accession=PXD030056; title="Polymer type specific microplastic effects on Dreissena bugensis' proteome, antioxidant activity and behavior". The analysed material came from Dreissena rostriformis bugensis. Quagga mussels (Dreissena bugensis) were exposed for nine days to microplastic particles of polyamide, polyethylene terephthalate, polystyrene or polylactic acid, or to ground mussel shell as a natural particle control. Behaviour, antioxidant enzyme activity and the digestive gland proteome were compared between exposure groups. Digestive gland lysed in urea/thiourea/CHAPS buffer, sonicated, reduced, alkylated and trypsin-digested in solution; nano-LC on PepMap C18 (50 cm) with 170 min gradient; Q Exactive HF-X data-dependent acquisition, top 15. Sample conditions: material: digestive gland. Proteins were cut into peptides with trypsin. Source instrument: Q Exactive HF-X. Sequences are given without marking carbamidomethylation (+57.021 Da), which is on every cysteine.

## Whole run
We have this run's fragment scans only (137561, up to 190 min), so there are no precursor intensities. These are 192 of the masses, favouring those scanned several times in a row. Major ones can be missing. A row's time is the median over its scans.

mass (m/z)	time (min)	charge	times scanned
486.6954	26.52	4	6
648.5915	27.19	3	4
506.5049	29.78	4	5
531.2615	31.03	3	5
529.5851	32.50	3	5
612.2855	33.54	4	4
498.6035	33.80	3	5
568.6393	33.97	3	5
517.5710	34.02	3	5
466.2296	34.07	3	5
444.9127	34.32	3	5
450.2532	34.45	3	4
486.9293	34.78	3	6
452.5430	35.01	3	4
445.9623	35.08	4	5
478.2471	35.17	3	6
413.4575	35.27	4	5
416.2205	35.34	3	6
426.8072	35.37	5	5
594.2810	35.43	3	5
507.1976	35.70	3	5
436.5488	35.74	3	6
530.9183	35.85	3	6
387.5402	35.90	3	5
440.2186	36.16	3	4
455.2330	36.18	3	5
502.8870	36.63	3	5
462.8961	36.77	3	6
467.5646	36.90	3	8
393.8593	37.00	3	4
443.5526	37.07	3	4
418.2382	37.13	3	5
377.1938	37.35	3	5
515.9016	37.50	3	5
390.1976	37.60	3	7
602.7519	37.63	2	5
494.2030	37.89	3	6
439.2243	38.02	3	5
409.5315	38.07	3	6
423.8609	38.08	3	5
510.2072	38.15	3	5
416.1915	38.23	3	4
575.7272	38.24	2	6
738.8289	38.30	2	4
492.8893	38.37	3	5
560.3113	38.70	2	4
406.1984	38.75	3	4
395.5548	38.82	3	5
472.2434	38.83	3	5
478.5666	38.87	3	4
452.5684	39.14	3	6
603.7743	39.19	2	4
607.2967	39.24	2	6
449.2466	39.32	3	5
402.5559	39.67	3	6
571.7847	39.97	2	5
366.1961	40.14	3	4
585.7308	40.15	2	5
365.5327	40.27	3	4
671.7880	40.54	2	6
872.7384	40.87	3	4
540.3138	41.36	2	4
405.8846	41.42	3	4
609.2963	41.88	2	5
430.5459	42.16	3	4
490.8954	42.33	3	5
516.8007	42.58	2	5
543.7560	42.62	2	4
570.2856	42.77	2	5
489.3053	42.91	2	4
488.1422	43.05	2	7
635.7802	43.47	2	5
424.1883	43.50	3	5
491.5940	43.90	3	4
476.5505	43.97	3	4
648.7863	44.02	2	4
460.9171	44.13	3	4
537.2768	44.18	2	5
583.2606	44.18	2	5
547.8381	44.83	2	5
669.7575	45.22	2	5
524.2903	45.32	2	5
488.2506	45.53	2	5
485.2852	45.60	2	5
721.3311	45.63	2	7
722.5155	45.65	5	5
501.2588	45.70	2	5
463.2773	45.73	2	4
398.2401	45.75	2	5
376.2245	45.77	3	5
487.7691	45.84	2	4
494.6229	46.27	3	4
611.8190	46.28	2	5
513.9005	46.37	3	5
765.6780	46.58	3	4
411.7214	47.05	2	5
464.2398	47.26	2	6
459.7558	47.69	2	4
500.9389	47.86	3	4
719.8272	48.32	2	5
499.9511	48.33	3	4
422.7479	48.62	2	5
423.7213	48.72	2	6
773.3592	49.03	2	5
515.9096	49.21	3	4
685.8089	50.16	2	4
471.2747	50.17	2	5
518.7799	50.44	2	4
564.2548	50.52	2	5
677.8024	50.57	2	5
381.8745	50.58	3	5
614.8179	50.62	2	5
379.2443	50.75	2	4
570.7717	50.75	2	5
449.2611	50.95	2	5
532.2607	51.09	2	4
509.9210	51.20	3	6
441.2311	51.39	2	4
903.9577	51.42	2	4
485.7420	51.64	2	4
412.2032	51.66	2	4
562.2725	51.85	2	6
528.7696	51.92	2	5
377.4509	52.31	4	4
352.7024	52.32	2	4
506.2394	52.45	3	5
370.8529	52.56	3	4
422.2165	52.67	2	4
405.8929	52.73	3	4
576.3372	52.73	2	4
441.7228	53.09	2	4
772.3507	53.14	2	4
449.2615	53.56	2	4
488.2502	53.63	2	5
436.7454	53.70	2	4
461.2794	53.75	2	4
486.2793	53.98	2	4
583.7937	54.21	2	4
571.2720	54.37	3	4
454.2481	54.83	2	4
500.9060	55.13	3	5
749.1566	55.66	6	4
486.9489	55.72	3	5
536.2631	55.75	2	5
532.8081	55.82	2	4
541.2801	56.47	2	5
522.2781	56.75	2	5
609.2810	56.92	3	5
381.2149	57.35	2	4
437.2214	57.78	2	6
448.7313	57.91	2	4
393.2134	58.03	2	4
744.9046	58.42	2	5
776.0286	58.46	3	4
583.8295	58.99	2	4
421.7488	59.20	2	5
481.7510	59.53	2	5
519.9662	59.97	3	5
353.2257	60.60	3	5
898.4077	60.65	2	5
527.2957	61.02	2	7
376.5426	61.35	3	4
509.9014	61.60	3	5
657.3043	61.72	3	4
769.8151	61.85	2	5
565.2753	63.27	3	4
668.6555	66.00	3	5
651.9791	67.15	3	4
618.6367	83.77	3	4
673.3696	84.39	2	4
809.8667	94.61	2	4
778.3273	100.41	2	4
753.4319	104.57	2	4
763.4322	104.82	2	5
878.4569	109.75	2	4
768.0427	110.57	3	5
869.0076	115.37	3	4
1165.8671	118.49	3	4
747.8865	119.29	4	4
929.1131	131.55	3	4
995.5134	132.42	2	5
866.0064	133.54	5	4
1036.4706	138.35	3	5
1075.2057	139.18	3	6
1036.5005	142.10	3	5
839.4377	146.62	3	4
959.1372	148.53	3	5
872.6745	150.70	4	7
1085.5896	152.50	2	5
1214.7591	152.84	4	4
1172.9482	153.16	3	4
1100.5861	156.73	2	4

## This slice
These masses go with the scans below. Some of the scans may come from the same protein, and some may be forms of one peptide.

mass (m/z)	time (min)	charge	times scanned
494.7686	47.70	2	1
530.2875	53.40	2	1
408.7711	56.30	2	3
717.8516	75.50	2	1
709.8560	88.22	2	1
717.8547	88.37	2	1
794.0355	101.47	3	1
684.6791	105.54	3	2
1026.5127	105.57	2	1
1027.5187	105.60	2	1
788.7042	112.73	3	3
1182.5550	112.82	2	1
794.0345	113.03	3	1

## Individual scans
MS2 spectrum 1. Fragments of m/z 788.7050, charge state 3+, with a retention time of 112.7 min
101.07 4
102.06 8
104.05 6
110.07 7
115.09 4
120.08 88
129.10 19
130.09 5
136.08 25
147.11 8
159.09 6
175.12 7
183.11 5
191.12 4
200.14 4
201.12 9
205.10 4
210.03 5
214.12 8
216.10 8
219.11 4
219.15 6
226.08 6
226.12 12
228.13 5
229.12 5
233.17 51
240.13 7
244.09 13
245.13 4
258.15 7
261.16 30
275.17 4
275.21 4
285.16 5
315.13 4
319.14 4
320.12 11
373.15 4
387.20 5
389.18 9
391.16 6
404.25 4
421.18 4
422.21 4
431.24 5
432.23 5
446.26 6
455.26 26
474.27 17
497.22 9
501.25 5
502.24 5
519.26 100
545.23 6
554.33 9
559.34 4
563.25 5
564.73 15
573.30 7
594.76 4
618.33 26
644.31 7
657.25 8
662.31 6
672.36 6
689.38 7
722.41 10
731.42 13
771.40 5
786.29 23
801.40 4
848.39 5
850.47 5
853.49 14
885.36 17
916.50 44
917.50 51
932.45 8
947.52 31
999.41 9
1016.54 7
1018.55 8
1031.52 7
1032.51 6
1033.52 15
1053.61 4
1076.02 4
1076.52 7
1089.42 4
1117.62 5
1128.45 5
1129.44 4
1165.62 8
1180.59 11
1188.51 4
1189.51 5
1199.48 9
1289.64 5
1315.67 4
Fragment assignments: imm Q = 101.07, imm E = 102.06, imm M = 104.05, imm H = 110.07, imm F = 120.08, y1-H2O = 129.10, y1-NH3 = 130.09, imm Y = 136.08, y1 = 147.11, y2-H2O = 258.15, int. NEA = 315.13, b5-H2O²⁺ = 320.12, int. AFAP = 387.20, int. PQY = 389.18, y4 = 446.26, y8²⁺ = 474.27, b4 = 497.22, y5 = 559.34, b9²⁺ = 564.73, int. PQYLA = 573.30, b5 = 657.25, y6 = 722.41, b6 = 786.29, y7 = 850.47, b7 = 885.36, y8 = 947.52, b8 = 999.41, y9 = 1018.55, b9 = 1128.45, y10 = 1165.62, b10 = 1199.48
Plausible peptides: {"HMDICEVNEAFAPQYLAVEK": "firm"}
Further peaks fit a co-eluting peptide: IFGNLDPQFIQQR, charge 2, m/z 788.42; its peaks: y1 = 175.12, b2 = 261.16, y3 = 431.24, b4 = 432.23, y7 = 916.50, y8 = 1031.52, b9 = 1032.51

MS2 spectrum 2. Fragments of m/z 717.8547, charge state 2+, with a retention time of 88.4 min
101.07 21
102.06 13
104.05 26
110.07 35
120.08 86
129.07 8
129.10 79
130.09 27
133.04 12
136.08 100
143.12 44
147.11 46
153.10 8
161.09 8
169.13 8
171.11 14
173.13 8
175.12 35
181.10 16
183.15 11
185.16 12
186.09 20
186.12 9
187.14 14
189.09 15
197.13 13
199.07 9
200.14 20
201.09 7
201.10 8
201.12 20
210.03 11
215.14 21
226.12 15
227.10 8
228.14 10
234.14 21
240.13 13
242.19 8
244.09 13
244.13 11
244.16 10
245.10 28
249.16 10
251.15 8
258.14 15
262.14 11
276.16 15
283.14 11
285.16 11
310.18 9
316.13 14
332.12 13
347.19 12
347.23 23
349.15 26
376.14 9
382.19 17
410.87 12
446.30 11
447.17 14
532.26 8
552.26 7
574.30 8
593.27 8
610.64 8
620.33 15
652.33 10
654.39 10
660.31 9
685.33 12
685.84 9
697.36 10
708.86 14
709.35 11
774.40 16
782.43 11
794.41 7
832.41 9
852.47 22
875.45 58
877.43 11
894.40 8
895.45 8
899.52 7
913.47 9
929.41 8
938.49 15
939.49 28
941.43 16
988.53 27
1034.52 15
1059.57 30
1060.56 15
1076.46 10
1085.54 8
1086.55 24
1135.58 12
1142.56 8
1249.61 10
Fragment assignments: imm E = 102.06, imm M = 104.05, y1-H2O = 129.10, y1-NH3 = 130.09, y1 = 147.11, b2-CH4SO = 181.10, b2 = 245.10, y2-H2O = 258.14, y2 = 276.16, y3 = 347.19, b3 = 376.14, b4 = 447.17, y7 = 774.40, y8 = 875.45, y9 = 988.53, y10 = 1059.57
Plausible peptides: {"M(ox)PMAITAENLAEK": "fair", "MPM(ox)AITAENLAEK": "speculative"}
The fragments leave the site open.

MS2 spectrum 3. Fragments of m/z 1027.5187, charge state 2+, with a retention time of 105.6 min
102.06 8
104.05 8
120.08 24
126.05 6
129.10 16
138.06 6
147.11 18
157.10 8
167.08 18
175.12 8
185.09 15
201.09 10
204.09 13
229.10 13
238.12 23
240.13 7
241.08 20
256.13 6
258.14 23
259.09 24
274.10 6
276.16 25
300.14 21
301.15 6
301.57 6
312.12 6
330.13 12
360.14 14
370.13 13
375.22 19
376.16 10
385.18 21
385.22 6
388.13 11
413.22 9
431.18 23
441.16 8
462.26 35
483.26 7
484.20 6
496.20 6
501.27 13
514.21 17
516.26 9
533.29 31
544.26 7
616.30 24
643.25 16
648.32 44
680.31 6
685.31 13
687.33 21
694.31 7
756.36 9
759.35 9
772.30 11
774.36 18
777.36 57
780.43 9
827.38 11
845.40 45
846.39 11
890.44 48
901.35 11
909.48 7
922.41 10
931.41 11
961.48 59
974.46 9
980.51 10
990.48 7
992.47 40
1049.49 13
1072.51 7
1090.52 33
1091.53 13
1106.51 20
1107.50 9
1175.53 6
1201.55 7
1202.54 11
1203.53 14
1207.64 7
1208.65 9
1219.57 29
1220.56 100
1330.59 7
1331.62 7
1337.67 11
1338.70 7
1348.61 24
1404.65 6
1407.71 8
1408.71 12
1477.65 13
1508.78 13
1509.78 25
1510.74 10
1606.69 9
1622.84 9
Fragment assignments: imm E = 102.06, imm M = 104.05, y1 = 175.12, b2 = 229.10, b3 = 360.14, b4 = 431.18, a5 = 516.26, b5 = 544.26, y6 = 780.43, b8-H2O = 827.38, b8 = 845.40, y7 = 909.48, y8 = 980.51, b10 = 1072.51, y10 = 1207.64, y10 13C = 1208.65, y12 = 1407.71, y12 13C = 1408.71, y13 = 1508.78, y13 13C = 1509.78
Plausible peptides: {"MPMAITAENLAEKYNISR at M+2": "good"}

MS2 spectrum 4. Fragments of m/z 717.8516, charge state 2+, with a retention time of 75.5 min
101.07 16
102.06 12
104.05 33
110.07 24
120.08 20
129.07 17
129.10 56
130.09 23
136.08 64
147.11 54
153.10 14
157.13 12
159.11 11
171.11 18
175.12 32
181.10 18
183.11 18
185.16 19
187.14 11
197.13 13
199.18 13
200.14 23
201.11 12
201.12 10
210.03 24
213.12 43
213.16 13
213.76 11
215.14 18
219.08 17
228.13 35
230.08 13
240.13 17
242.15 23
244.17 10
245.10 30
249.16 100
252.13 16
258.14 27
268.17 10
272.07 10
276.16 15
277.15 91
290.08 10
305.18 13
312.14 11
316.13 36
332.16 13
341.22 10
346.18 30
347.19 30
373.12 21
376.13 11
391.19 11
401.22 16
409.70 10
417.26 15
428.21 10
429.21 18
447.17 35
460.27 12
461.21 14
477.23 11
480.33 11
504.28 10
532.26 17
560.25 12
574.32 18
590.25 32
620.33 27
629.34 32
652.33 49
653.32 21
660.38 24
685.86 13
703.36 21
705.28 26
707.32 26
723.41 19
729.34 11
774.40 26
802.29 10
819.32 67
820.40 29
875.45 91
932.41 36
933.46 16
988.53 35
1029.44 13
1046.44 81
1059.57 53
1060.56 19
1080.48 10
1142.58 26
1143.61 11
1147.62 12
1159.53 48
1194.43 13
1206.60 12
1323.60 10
Fragment assignments: imm E = 102.06, imm M = 104.05, y1-H2O = 129.10, y1-NH3 = 130.09, y1 = 147.11, a2 = 201.11, y2-H2O = 258.14, y2 = 276.16, b3-CH4SO = 312.14, int. PM(ox)A = 316.13, int. M(ox)AI = 332.16, y3 = 347.19, b3 = 376.13, int. AENL = 428.21, y8-H2O²⁺ = 429.21, b4 = 447.17, y4 = 460.27, a5 = 532.26, b5 = 560.25, y5 = 574.32, y12-CH4SO²⁺ = 620.33, y12²⁺ = 652.33, parent-CH4SO²⁺ = 685.86, y6 = 703.36, y7 = 774.40, y8 = 875.45, y9 = 988.53, y10 = 1059.57, b11 = 1159.53, y11 = 1206.60
Plausible peptides: {"MPM(ox)AITAENLAEK": "good"}

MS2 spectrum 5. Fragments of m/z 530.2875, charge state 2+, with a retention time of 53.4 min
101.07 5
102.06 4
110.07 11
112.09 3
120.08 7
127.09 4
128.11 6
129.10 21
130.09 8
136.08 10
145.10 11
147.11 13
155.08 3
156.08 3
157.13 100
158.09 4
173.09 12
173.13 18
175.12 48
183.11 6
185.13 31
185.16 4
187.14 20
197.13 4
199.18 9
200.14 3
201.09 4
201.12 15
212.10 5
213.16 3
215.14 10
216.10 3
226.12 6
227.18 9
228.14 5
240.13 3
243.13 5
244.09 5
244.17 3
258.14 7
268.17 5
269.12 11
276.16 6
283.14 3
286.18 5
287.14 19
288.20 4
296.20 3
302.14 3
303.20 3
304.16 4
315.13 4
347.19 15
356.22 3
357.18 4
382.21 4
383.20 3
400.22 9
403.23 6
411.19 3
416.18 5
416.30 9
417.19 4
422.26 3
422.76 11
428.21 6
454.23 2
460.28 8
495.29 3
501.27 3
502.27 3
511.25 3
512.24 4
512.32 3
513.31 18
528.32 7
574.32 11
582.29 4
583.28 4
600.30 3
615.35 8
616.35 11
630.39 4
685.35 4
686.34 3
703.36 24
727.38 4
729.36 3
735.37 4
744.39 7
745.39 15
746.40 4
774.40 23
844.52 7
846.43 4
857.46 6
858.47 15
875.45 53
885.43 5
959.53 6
Relative to scan 4, this peptide measures about 375.13 Da lighter. Recurring here: that scan's y1, y2, y3, y4, y5, y6, y7 and y8. Shifted by that mass: that scan's b5 to 185.13 (b2 here).
Fragment assignments: imm E = 102.06, y1-H2O = 129.10, y1-NH3 = 130.09, y1 = 147.11, a2 = 157.13, b2 = 185.13, y2-H2O = 258.14, b3-H2O = 268.17, y2 = 276.16, b3 = 286.18, int. TAE = 302.14, int. AEN = 315.13, y3 = 347.19, int. ENL = 357.18, int. TAEN = 416.18, int. AENL = 428.21, y4 = 460.28, y5 = 574.32, b6-H2O = 582.29, b6-NH3 = 583.28, b6 = 600.30, y6-H2O = 685.35, y6-NH3 = 686.34, y6 = 703.36, y7 = 774.40, y8 = 875.45
Plausible peptides: {"AITAENLAEK": "firm"}

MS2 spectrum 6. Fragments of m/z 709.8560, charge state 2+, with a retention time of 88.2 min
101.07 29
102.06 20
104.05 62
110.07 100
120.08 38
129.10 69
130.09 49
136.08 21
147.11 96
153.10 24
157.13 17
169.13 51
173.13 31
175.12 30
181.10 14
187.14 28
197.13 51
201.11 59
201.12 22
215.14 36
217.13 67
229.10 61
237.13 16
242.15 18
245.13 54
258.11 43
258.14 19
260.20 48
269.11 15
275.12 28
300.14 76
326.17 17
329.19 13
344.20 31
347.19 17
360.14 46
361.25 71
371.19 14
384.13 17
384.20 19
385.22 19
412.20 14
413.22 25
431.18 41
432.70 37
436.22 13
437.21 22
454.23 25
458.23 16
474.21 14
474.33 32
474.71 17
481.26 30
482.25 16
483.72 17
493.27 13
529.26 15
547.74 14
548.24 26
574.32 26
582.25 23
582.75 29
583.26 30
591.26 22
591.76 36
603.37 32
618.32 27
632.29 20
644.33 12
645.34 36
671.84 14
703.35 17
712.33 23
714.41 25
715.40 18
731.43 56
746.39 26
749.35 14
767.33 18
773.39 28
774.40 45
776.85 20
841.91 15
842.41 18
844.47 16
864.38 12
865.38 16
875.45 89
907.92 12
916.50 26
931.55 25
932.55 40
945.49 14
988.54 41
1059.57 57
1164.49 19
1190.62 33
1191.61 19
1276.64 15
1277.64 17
Compared with scan 4, the neutral mass is about 15.99 Da lighter. Shared peaks include scan 4's y1, y3, y5, y7, y8, y9 and y10. Moved by the same mass, divided by the ion's charge: that scan's b3 to 360.14, b4 to 431.18, y11 to 1190.62, y12²⁺ to 644.33.
Fragment assignments: imm E = 102.06, imm M = 104.05, y1-H2O = 129.10, y1-NH3 = 130.09, y1 = 147.11, a2 = 201.11, b2 = 229.10, y2-H2O = 258.14, int. PMA = 300.14, y3-H2O = 329.19, y3 = 347.19, b3 = 360.14, int. PMAI = 413.22, b4 = 431.18, y5 = 574.32, y12²⁺ = 644.33, y7 = 774.40, y8 = 875.45, y9 = 988.54, y10 = 1059.57, y11 = 1190.62
Plausible peptides: {"MPMAITAENLAEK": "firm"}

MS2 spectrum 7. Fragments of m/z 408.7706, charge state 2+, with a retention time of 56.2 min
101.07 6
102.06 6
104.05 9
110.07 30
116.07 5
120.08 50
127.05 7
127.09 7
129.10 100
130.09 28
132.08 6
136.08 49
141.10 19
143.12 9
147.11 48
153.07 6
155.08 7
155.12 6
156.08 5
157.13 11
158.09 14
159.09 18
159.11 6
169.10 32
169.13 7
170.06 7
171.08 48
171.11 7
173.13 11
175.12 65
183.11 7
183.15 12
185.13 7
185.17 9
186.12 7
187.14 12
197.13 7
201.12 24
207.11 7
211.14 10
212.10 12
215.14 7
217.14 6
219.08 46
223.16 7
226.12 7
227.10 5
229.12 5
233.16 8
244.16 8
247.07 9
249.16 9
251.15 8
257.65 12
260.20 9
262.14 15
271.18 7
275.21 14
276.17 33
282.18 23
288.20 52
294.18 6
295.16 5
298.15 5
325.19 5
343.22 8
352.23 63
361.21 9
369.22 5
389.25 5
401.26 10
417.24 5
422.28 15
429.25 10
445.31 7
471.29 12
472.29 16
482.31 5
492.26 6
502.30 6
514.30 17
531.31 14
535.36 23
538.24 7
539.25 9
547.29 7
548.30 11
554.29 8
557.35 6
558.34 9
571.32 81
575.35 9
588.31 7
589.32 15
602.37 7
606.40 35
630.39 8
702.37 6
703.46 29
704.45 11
Fragment assignments: imm F = 120.08, y1-H2O = 129.10, y1-NH3 = 130.09, y1 = 147.11, a2 = 183.15, b2 = 211.14, y2 = 275.21, b3 = 282.18, y6²⁺ = 352.23, y3 = 422.28, int. PAIF = 429.25, y4 = 535.36, int. PAIFK = 557.35, y5 = 606.40, y6 = 703.46
Plausible peptides: {"LPAIFKK": "good"}

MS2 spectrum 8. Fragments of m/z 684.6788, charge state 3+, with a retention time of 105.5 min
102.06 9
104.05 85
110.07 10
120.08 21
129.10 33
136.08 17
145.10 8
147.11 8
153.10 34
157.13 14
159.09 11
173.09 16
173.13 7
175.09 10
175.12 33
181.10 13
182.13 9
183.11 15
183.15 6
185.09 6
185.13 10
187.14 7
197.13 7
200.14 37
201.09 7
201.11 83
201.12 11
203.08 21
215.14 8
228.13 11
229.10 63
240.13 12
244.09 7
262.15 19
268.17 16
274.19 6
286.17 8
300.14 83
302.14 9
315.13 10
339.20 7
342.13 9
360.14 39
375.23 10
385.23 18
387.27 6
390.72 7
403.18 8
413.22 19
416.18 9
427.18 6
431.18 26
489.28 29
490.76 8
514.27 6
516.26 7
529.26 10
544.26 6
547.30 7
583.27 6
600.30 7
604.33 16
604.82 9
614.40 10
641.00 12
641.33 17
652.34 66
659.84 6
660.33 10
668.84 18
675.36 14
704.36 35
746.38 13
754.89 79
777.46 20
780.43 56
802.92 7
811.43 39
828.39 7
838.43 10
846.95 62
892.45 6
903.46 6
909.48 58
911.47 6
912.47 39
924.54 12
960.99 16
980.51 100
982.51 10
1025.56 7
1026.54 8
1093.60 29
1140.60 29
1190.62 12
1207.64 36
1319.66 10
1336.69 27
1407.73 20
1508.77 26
Relative to scan 6, the neutral mass is about 633.32 Da heavier. The peaks in common include scan 6's b2, b3 and b4. Moved by the same mass: scan 6's y1 to 780.43 (y6 here), y3 to 980.51 (y8 here), y5 to 1207.64 (y10 here), y7 to 1407.73 (y12 here), y8 to 1508.77 (y13 here).
Fragment assignments: imm E = 102.06, imm M = 104.05, imm Y = 136.08, int. TA-CO = 145.10, int. AI-CO = 157.13, int. TA = 173.09, int. IS-CO = 173.13, int. MA-CO = 175.09, y1 = 175.12, int. IS-H2O = 183.11, int. AI = 185.13, int. IT-CO = 187.14, int. IT-H2O = 197.13, int. NL-CO = 200.14, int. AE = 201.09, a2 = 201.11, int. IS = 201.12, int. MA = 203.08, int. IT = 215.14, int. NL = 228.13, b2 = 229.10, int. EN = 244.09, y2 = 262.15, int. AIT-H2O = 268.17, int. AIT = 286.17, int. PMA = 300.14, int. TAE = 302.14, int. AEN = 315.13, b3-H2O = 342.13, b3 = 360.14, y3 = 375.23, y6²⁺ = 390.72, a4 = 403.18, int. PMAI = 413.22, int. TAEN = 416.18, b4 = 431.18, y4 = 489.28, y8²⁺ = 490.76, int. PMAIT = 514.27, a5 = 516.26, b5 = 544.26, y9²⁺ = 547.30, y10²⁺ = 604.33, y17³⁺ = 641.00, y17³⁺ 13C = 641.33, y5 = 652.34, y11-H2O²⁺ = 659.84, y11-NH3²⁺ = 660.33, y11²⁺ = 668.84, y12²⁺ = 704.36, y13-NH3²⁺ = 746.38, y13²⁺ = 754.89, y6 = 780.43, y14-NH3²⁺ = 802.92, y14²⁺ = 811.43, y15-NH3²⁺ = 838.43, y15²⁺ = 846.95, y7-NH3 = 892.45, y16-H2O²⁺ = 903.46, y7 = 909.48, y16²⁺ = 912.47, y17²⁺ = 960.99, y8 = 980.51, y9 = 1093.60, y10-NH3 = 1190.62, y10 = 1207.64, y11-NH3 = 1319.66, y11 = 1336.69, y12 = 1407.73, y13 = 1508.77
Plausible peptides: {"MPMAITAENLAEKYNISR": "firm"}

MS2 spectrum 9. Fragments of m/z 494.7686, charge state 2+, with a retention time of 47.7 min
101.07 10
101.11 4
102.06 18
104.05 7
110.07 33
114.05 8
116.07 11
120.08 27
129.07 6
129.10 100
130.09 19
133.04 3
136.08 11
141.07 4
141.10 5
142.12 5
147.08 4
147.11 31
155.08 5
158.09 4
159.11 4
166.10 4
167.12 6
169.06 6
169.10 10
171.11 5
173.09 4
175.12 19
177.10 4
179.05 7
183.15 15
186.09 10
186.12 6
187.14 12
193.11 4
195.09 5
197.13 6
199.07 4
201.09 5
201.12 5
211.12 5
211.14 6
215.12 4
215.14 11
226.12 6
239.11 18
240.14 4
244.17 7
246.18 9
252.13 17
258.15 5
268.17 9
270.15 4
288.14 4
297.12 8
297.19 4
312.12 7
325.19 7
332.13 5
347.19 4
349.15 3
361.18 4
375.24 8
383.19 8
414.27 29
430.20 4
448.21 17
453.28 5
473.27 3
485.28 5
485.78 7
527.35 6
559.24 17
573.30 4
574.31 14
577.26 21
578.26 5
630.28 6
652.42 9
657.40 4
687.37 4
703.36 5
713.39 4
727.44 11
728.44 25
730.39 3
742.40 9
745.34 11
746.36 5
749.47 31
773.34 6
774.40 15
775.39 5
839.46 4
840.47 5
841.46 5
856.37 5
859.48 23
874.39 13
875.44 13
Against scan 5, this peptide measures about 71.04 Da lighter. Recurring here: scan 5's y1, y3, y5, y6, y7 and y8. Moved by the same mass: that scan's b3 to 215.14 (b2 here).
Fragment assignments: imm K = 101.11, imm E = 102.06, y1-H2O = 129.10, y1-NH3 = 130.09, y1 = 147.11, a2 = 187.14, b2-H2O = 197.13, b2 = 215.14, y2-H2O = 258.15, b3-H2O = 268.17, y3 = 347.19, y5 = 574.31, y6 = 703.36, b7 = 713.39, y7 = 774.40, y8 = 875.44
Plausible peptides: {"ITAENLAEK": "firm"}

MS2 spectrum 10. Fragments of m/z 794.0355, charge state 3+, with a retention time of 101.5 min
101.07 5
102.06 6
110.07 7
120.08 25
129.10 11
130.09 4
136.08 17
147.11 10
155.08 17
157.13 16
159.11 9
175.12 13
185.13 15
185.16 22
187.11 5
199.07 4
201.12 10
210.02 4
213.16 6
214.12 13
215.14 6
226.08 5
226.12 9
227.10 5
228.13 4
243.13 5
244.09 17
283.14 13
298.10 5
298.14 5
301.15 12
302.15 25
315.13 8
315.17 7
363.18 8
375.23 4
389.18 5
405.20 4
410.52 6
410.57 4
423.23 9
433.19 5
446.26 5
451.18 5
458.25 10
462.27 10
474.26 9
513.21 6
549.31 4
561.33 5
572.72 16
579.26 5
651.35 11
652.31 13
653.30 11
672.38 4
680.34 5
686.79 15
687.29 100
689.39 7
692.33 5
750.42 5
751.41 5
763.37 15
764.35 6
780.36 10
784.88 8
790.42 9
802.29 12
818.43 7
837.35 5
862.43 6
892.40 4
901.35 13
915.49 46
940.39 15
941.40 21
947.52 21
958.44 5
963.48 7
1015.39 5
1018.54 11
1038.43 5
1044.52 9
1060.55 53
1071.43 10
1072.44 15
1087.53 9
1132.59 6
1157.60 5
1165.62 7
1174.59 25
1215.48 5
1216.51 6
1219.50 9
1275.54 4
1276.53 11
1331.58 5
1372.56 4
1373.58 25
Compared with scan 1, the neutral mass is about 15.99 Da heavier. Shared peaks include that scan's y1, y4, y8, y8²⁺, y9 and y10. Shifted by that mass, divided by the ion's charge: that scan's b4 to 513.21, b6 to 802.29, b7 to 901.35, b8 to 1015.39, b9²⁺ to 572.72.
Fragment assignments: imm Q = 101.07, imm E = 102.06, imm H = 110.07, imm F = 120.08, y1-H2O = 129.10, y1-NH3 = 130.09, imm Y = 136.08, y1 = 147.11, y3 = 375.23, y4 = 446.26, b7²⁺ = 451.18, y8²⁺ = 474.26, b4 = 513.21, b9²⁺ = 572.72, b6 = 802.29, b7-CH4SO = 837.35, b7 = 901.35, y8 = 947.52, b8 = 1015.39, y9 = 1018.54, y10 = 1165.62, b10 = 1215.48
Plausible peptides: {"HM(ox)DICEVNEAFAPQYLAVEK": "firm"}

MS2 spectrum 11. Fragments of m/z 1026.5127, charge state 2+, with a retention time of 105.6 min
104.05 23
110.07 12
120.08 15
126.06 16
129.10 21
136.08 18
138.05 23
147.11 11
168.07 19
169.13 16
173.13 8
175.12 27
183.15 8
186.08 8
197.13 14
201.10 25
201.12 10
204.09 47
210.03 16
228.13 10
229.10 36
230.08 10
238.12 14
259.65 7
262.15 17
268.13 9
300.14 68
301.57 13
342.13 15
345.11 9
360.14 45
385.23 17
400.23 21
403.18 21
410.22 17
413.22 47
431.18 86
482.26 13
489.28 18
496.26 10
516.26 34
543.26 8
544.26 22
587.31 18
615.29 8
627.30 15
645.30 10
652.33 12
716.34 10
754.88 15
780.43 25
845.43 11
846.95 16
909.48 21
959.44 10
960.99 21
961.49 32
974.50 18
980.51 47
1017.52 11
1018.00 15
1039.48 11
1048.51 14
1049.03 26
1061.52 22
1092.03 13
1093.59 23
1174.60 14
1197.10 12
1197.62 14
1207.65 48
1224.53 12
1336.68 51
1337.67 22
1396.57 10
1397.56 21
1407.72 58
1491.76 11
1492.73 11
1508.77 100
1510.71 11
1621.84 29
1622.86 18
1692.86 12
The same neutral mass as scan 8, at another charge and at about the same time. The peaks in common include scan 8's y9, y10, y11, y12, y13, y13²⁺, y15²⁺ and y17²⁺.
Fragment assignments: imm M = 104.05, imm Y = 136.08, int. IS-CO = 173.13, y1 = 175.12, a2 = 201.10, int. IS = 201.12, int. NL = 228.13, b2 = 229.10, y2 = 262.15, int. PMA = 300.14, b3-H2O = 342.13, b3 = 360.14, a4 = 403.18, int. PMAI = 413.22, b4 = 431.18, y4 = 489.28, a5 = 516.26, b5 = 544.26, b6-H2O = 627.30, b6 = 645.30, y5 = 652.33, b7 = 716.34, y13²⁺ = 754.88, y6 = 780.43, y15²⁺ = 846.95, y7 = 909.48, b9 = 959.44, y17²⁺ = 960.99, y17²⁺ 13C = 961.49, y8 = 980.51, parent-H2O²⁺ = 1017.52, parent-NH3²⁺ = 1018.00, y9 = 1093.59, y10 = 1207.65, y11 = 1336.68, y12 = 1407.72, y13-NH3 = 1491.76, y13 = 1508.77, y14 = 1621.84, y15 = 1692.86
Plausible peptides: {"MPMAITAENLAEKYNISR": "firm"}

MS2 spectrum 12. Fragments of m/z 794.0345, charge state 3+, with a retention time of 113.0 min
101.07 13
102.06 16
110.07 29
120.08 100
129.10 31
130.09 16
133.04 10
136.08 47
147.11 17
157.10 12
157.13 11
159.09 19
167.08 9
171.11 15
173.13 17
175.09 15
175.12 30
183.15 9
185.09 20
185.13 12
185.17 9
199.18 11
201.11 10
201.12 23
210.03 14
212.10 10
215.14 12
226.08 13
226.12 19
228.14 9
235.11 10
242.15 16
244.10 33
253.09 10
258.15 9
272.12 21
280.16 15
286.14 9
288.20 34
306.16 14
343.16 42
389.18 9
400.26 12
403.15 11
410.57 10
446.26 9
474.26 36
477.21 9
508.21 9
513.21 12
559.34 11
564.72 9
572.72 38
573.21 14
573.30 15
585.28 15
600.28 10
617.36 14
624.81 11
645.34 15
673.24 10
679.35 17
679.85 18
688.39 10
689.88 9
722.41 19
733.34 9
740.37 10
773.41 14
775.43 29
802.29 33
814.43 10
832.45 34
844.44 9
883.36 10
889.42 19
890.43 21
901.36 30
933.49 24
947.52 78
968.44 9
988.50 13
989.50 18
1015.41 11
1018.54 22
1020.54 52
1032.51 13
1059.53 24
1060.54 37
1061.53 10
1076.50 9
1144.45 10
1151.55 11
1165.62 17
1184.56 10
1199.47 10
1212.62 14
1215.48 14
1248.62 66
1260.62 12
Same precursor as scan 10, but 12 min later. Shared peaks include scan 10's b9²⁺, b10, y1, y4, y8, y8²⁺, y9 and y10.
Fragment assignments: imm Q = 101.07, imm E = 102.06, imm H = 110.07, imm F = 120.08, y1-H2O = 129.10, y1-NH3 = 130.09, imm C(cam) = 133.04, imm Y = 136.08, y1 = 147.11, y2-H2O = 258.15, int. EVN = 343.16, int. PQY = 389.18, y4 = 446.26, y8²⁺ = 474.26, b8²⁺ = 508.21, b4 = 513.21, y5 = 559.34, b9²⁺ = 572.72, int. PQYLA = 573.30, b5 = 673.24, y6 = 722.41, y13²⁺ = 740.37, b6 = 802.29, y7-H2O = 832.45, b7-H2O = 883.36, b7 = 901.36, y8 = 947.52, b8 = 1015.41, y9 = 1018.54, b9 = 1144.45, y10 = 1165.62, b10 = 1215.48
Plausible peptides: {"HM(ox)DICEVNEAFAPQYLAVEK": "firm"}

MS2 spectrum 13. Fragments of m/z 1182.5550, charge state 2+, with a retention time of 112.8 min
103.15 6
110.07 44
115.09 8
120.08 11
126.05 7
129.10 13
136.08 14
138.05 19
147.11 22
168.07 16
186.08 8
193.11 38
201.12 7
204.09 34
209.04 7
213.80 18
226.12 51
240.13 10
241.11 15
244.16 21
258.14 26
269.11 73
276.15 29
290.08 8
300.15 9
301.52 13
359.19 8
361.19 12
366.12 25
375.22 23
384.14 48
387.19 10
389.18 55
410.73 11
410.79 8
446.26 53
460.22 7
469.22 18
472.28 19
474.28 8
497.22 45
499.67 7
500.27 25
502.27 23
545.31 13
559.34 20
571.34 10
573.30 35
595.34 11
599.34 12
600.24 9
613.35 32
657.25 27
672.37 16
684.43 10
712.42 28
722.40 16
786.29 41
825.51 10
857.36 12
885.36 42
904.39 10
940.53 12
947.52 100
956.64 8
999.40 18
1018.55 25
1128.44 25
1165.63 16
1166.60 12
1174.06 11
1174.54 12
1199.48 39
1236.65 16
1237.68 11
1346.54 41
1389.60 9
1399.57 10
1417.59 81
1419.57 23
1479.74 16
Same neutral mass as scan 1, at another charge and at about the same time. Shared peaks include scan 1's b10, y1, y4, y5, y6, y8, y9 and y10.
Fragment assignments: imm H = 110.07, imm F = 120.08, y1-H2O = 129.10, imm Y = 136.08, y1 = 147.11, int. PQ = 226.12, a2 = 241.11, y2-H2O = 258.14, b2 = 269.11, y2 = 276.15, int. CE = 290.08, int. AVE = 300.15, b3-H2O = 366.12, y3 = 375.22, b3 = 384.14, int. PQY = 389.18, y4 = 446.26, int. APQY = 460.22, a4 = 469.22, b4 = 497.22, int. PQYL = 502.27, y5 = 559.34, int. PQYLA = 573.30, b10²⁺ = 600.24, b5 = 657.25, int. PQYLAV = 672.37, y6 = 722.40, b6 = 786.29, a7 = 857.36, b7 = 885.36, y8 = 947.52, b8 = 999.40, y9 = 1018.55, b9 = 1128.44, y10 = 1165.63, b10 = 1199.48, y11 = 1236.65, b11 = 1346.54, b12-H2O = 1399.57, b12 = 1417.59, y13 = 1479.74
Plausible peptides: {"HMDICEVNEAFAPQYLAVEK": "firm"}

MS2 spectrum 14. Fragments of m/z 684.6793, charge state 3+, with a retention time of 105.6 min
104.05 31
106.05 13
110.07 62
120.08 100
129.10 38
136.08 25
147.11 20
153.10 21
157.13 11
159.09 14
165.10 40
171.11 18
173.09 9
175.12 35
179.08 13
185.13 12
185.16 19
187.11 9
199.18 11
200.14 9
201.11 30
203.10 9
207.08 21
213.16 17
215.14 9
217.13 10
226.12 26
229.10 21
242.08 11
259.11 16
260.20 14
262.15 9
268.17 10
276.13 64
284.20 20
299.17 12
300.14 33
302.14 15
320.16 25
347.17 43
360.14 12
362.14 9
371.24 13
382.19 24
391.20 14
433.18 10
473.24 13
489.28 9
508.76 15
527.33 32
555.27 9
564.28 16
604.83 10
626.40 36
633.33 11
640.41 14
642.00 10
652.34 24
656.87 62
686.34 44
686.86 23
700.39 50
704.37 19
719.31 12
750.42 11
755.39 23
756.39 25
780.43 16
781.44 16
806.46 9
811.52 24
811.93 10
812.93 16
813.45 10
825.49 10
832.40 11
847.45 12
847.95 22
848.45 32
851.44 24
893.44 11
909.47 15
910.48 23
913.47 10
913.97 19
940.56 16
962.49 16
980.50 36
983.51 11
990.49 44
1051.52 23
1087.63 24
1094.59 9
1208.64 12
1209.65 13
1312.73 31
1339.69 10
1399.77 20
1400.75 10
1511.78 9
The same precursor as scan 8 and at about the same time. Recurring here: that scan's y1, y2, y4, y5, y6, y7, y8 and y12²⁺.
Fragment assignments: imm M = 104.05, imm Y = 136.08, y1 = 175.12, a2 = 201.11, b2 = 229.10, y2 = 262.15, b3 = 360.14, y4 = 489.28, y5 = 652.34, y12²⁺ = 704.37, y6 = 780.43, y6 13C = 781.44, y7 = 909.47, y8-H2O = 962.49, y8 = 980.50
Plausible peptides: {"MPMAITAENLAEKYNISR": "good"}

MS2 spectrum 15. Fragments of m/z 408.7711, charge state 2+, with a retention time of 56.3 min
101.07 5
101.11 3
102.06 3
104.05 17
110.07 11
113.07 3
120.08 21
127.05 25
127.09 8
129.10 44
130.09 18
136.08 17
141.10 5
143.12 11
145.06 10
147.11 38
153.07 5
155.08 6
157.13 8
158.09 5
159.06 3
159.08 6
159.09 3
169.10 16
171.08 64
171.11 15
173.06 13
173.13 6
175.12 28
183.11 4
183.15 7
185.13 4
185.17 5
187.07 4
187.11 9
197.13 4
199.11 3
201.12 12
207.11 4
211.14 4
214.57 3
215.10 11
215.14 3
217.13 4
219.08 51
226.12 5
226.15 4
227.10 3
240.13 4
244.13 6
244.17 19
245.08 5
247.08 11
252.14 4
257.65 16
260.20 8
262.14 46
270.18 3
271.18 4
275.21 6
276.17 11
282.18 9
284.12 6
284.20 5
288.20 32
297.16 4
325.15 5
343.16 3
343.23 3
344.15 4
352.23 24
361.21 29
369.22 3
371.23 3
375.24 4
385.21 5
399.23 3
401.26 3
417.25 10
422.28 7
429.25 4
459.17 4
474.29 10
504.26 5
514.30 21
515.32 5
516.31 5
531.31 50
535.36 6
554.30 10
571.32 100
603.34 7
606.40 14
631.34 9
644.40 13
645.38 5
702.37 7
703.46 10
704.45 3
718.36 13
The same precursor as scan 7 and at about the same time. Shared peaks include scan 7's b2, b3, y1, y2, y3, y4, y5 and y6²⁺.
Fragment assignments: imm K = 101.11, imm F = 120.08, y1-H2O = 129.10, y1-NH3 = 130.09, y1 = 147.11, a2 = 183.15, b2 = 211.14, y2 = 275.21, b3 = 282.18, y6²⁺ = 352.23, y3 = 422.28, y4 = 535.36, y5 = 606.40
Plausible peptides: {"LPAIFKK": "good"}

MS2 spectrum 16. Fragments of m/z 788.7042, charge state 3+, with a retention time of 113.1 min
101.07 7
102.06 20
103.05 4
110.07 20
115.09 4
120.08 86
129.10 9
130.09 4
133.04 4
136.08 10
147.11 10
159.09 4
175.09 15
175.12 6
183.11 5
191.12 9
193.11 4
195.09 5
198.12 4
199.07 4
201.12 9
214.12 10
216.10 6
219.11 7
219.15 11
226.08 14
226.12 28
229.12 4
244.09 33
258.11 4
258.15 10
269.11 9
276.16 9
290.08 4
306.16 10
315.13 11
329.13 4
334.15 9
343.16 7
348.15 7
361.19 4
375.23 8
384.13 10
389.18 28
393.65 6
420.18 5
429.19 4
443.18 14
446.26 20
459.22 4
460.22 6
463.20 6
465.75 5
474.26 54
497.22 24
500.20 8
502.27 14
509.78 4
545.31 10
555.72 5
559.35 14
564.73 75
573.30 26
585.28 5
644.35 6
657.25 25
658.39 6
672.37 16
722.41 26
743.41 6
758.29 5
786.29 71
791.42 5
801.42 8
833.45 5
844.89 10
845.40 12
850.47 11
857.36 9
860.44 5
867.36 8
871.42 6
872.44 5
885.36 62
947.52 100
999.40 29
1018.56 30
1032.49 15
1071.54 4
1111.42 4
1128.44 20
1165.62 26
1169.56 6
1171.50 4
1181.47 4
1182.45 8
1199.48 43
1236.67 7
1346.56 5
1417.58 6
The same precursor as scan 1 and at about the same time. The peaks in common include scan 1's y4, y5, y6, y7, y8, y8²⁺, y9 and y10.
Fragment assignments: imm Q = 101.07, imm E = 102.06, imm H = 110.07, imm F = 120.08, y1-H2O = 129.10, y1-NH3 = 130.09, imm C(cam) = 133.04, imm Y = 136.08, y1 = 147.11, int. AF-CO = 191.12, int. PQ-CO = 198.12, int. DI-CO = 201.12, int. VN = 214.12, int. NE-CO = 216.10, int. AF = 219.11, int. NE-H2O = 226.08, int. PQ = 226.12, int. DI = 229.12, int. NE = 244.09, y2-H2O = 258.15, b2 = 269.11, y2 = 276.16, int. CE = 290.08, int. NEA = 315.13, b5²⁺ = 329.13, int. EVN = 343.16, y3 = 375.23, b3 = 384.13, int. PQY = 389.18, b6²⁺ = 393.65, b7²⁺ = 443.18, y4 = 446.26, int. APQY = 460.22, y8-NH3²⁺ = 465.75, y8²⁺ = 474.26, b4 = 497.22, b8²⁺ = 500.20, int. PQYL = 502.27, y9²⁺ = 509.78, b9-H2O²⁺ = 555.72, y5 = 559.35, b9²⁺ = 564.73, int. PQYLA = 573.30, b5 = 657.25, int. PQYLAV = 672.37, y6 = 722.41, a6 = 758.29, b6 = 786.29, y7-NH3 = 833.45, y7 = 850.47, a7 = 857.36, b7-H2O = 867.36, b7 = 885.36, y8 = 947.52, b8 = 999.40, y9 = 1018.56, b9-NH3 = 1111.42, b9 = 1128.44, y10 = 1165.62, b10-H2O = 1181.47, b10-NH3 = 1182.45, b10 = 1199.48, y11 = 1236.67, b12 = 1417.58
Plausible peptides: {"HMDICEVNEAFAPQYLAVEK": "firm"}

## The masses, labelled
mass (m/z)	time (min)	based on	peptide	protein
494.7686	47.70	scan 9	ITAENLAEK	Mitochondrial 3-ketoacyl-coa thiolase (A0A9D4N0A8)
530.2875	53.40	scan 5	AITAENLAEK	Mitochondrial 3-ketoacyl-coa thiolase (A0A9D4N0A8)
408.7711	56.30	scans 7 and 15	LPAIFKK	Mitochondrial 3-ketoacyl-coa thiolase (A0A9D4N0A8)
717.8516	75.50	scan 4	MPM(ox)AITAENLAEK	Mitochondrial 3-ketoacyl-coa thiolase (A0A9D4N0A8)
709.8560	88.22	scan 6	MPMAITAENLAEK	Mitochondrial 3-ketoacyl-coa thiolase (A0A9D4N0A8)
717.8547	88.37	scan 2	M(ox)PMAITAENLAEK (site uncertain)	Mitochondrial 3-ketoacyl-coa thiolase (A0A9D4N0A8)
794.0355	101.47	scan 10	HM(ox)DICEVNEAFAPQYLAVEK	Mitochondrial 3-ketoacyl-coa thiolase (A0A9D4N0A8)
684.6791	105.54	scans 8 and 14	MPMAITAENLAEKYNISR	Mitochondrial 3-ketoacyl-coa thiolase (A0A9D4N0A8)
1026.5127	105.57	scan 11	MPMAITAENLAEKYNISR	Mitochondrial 3-ketoacyl-coa thiolase (A0A9D4N0A8)
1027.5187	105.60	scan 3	MPMAITAENLAEKYNISR at M+2	Mitochondrial 3-ketoacyl-coa thiolase (A0A9D4N0A8)
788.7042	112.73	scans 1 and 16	HMDICEVNEAFAPQYLAVEK	Mitochondrial 3-ketoacyl-coa thiolase (A0A9D4N0A8)
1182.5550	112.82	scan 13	HMDICEVNEAFAPQYLAVEK	Mitochondrial 3-ketoacyl-coa thiolase (A0A9D4N0A8)
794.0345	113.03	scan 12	HM(ox)DICEVNEAFAPQYLAVEK	Mitochondrial 3-ketoacyl-coa thiolase (A0A9D4N0A8)

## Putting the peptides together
- Scans 1, 2, 3, 4, 5, 6, 7, 8, 9, 10, 11, 12, 13, 14, 15 and 16: 6 peptides of Mitochondrial 3-ketoacyl-coa thiolase (DPMN_008950, A0A9D4N0A8, Dreissena polymorpha). These scans cover residues 162-179, 238-244 and 316-335 of its 399 residues.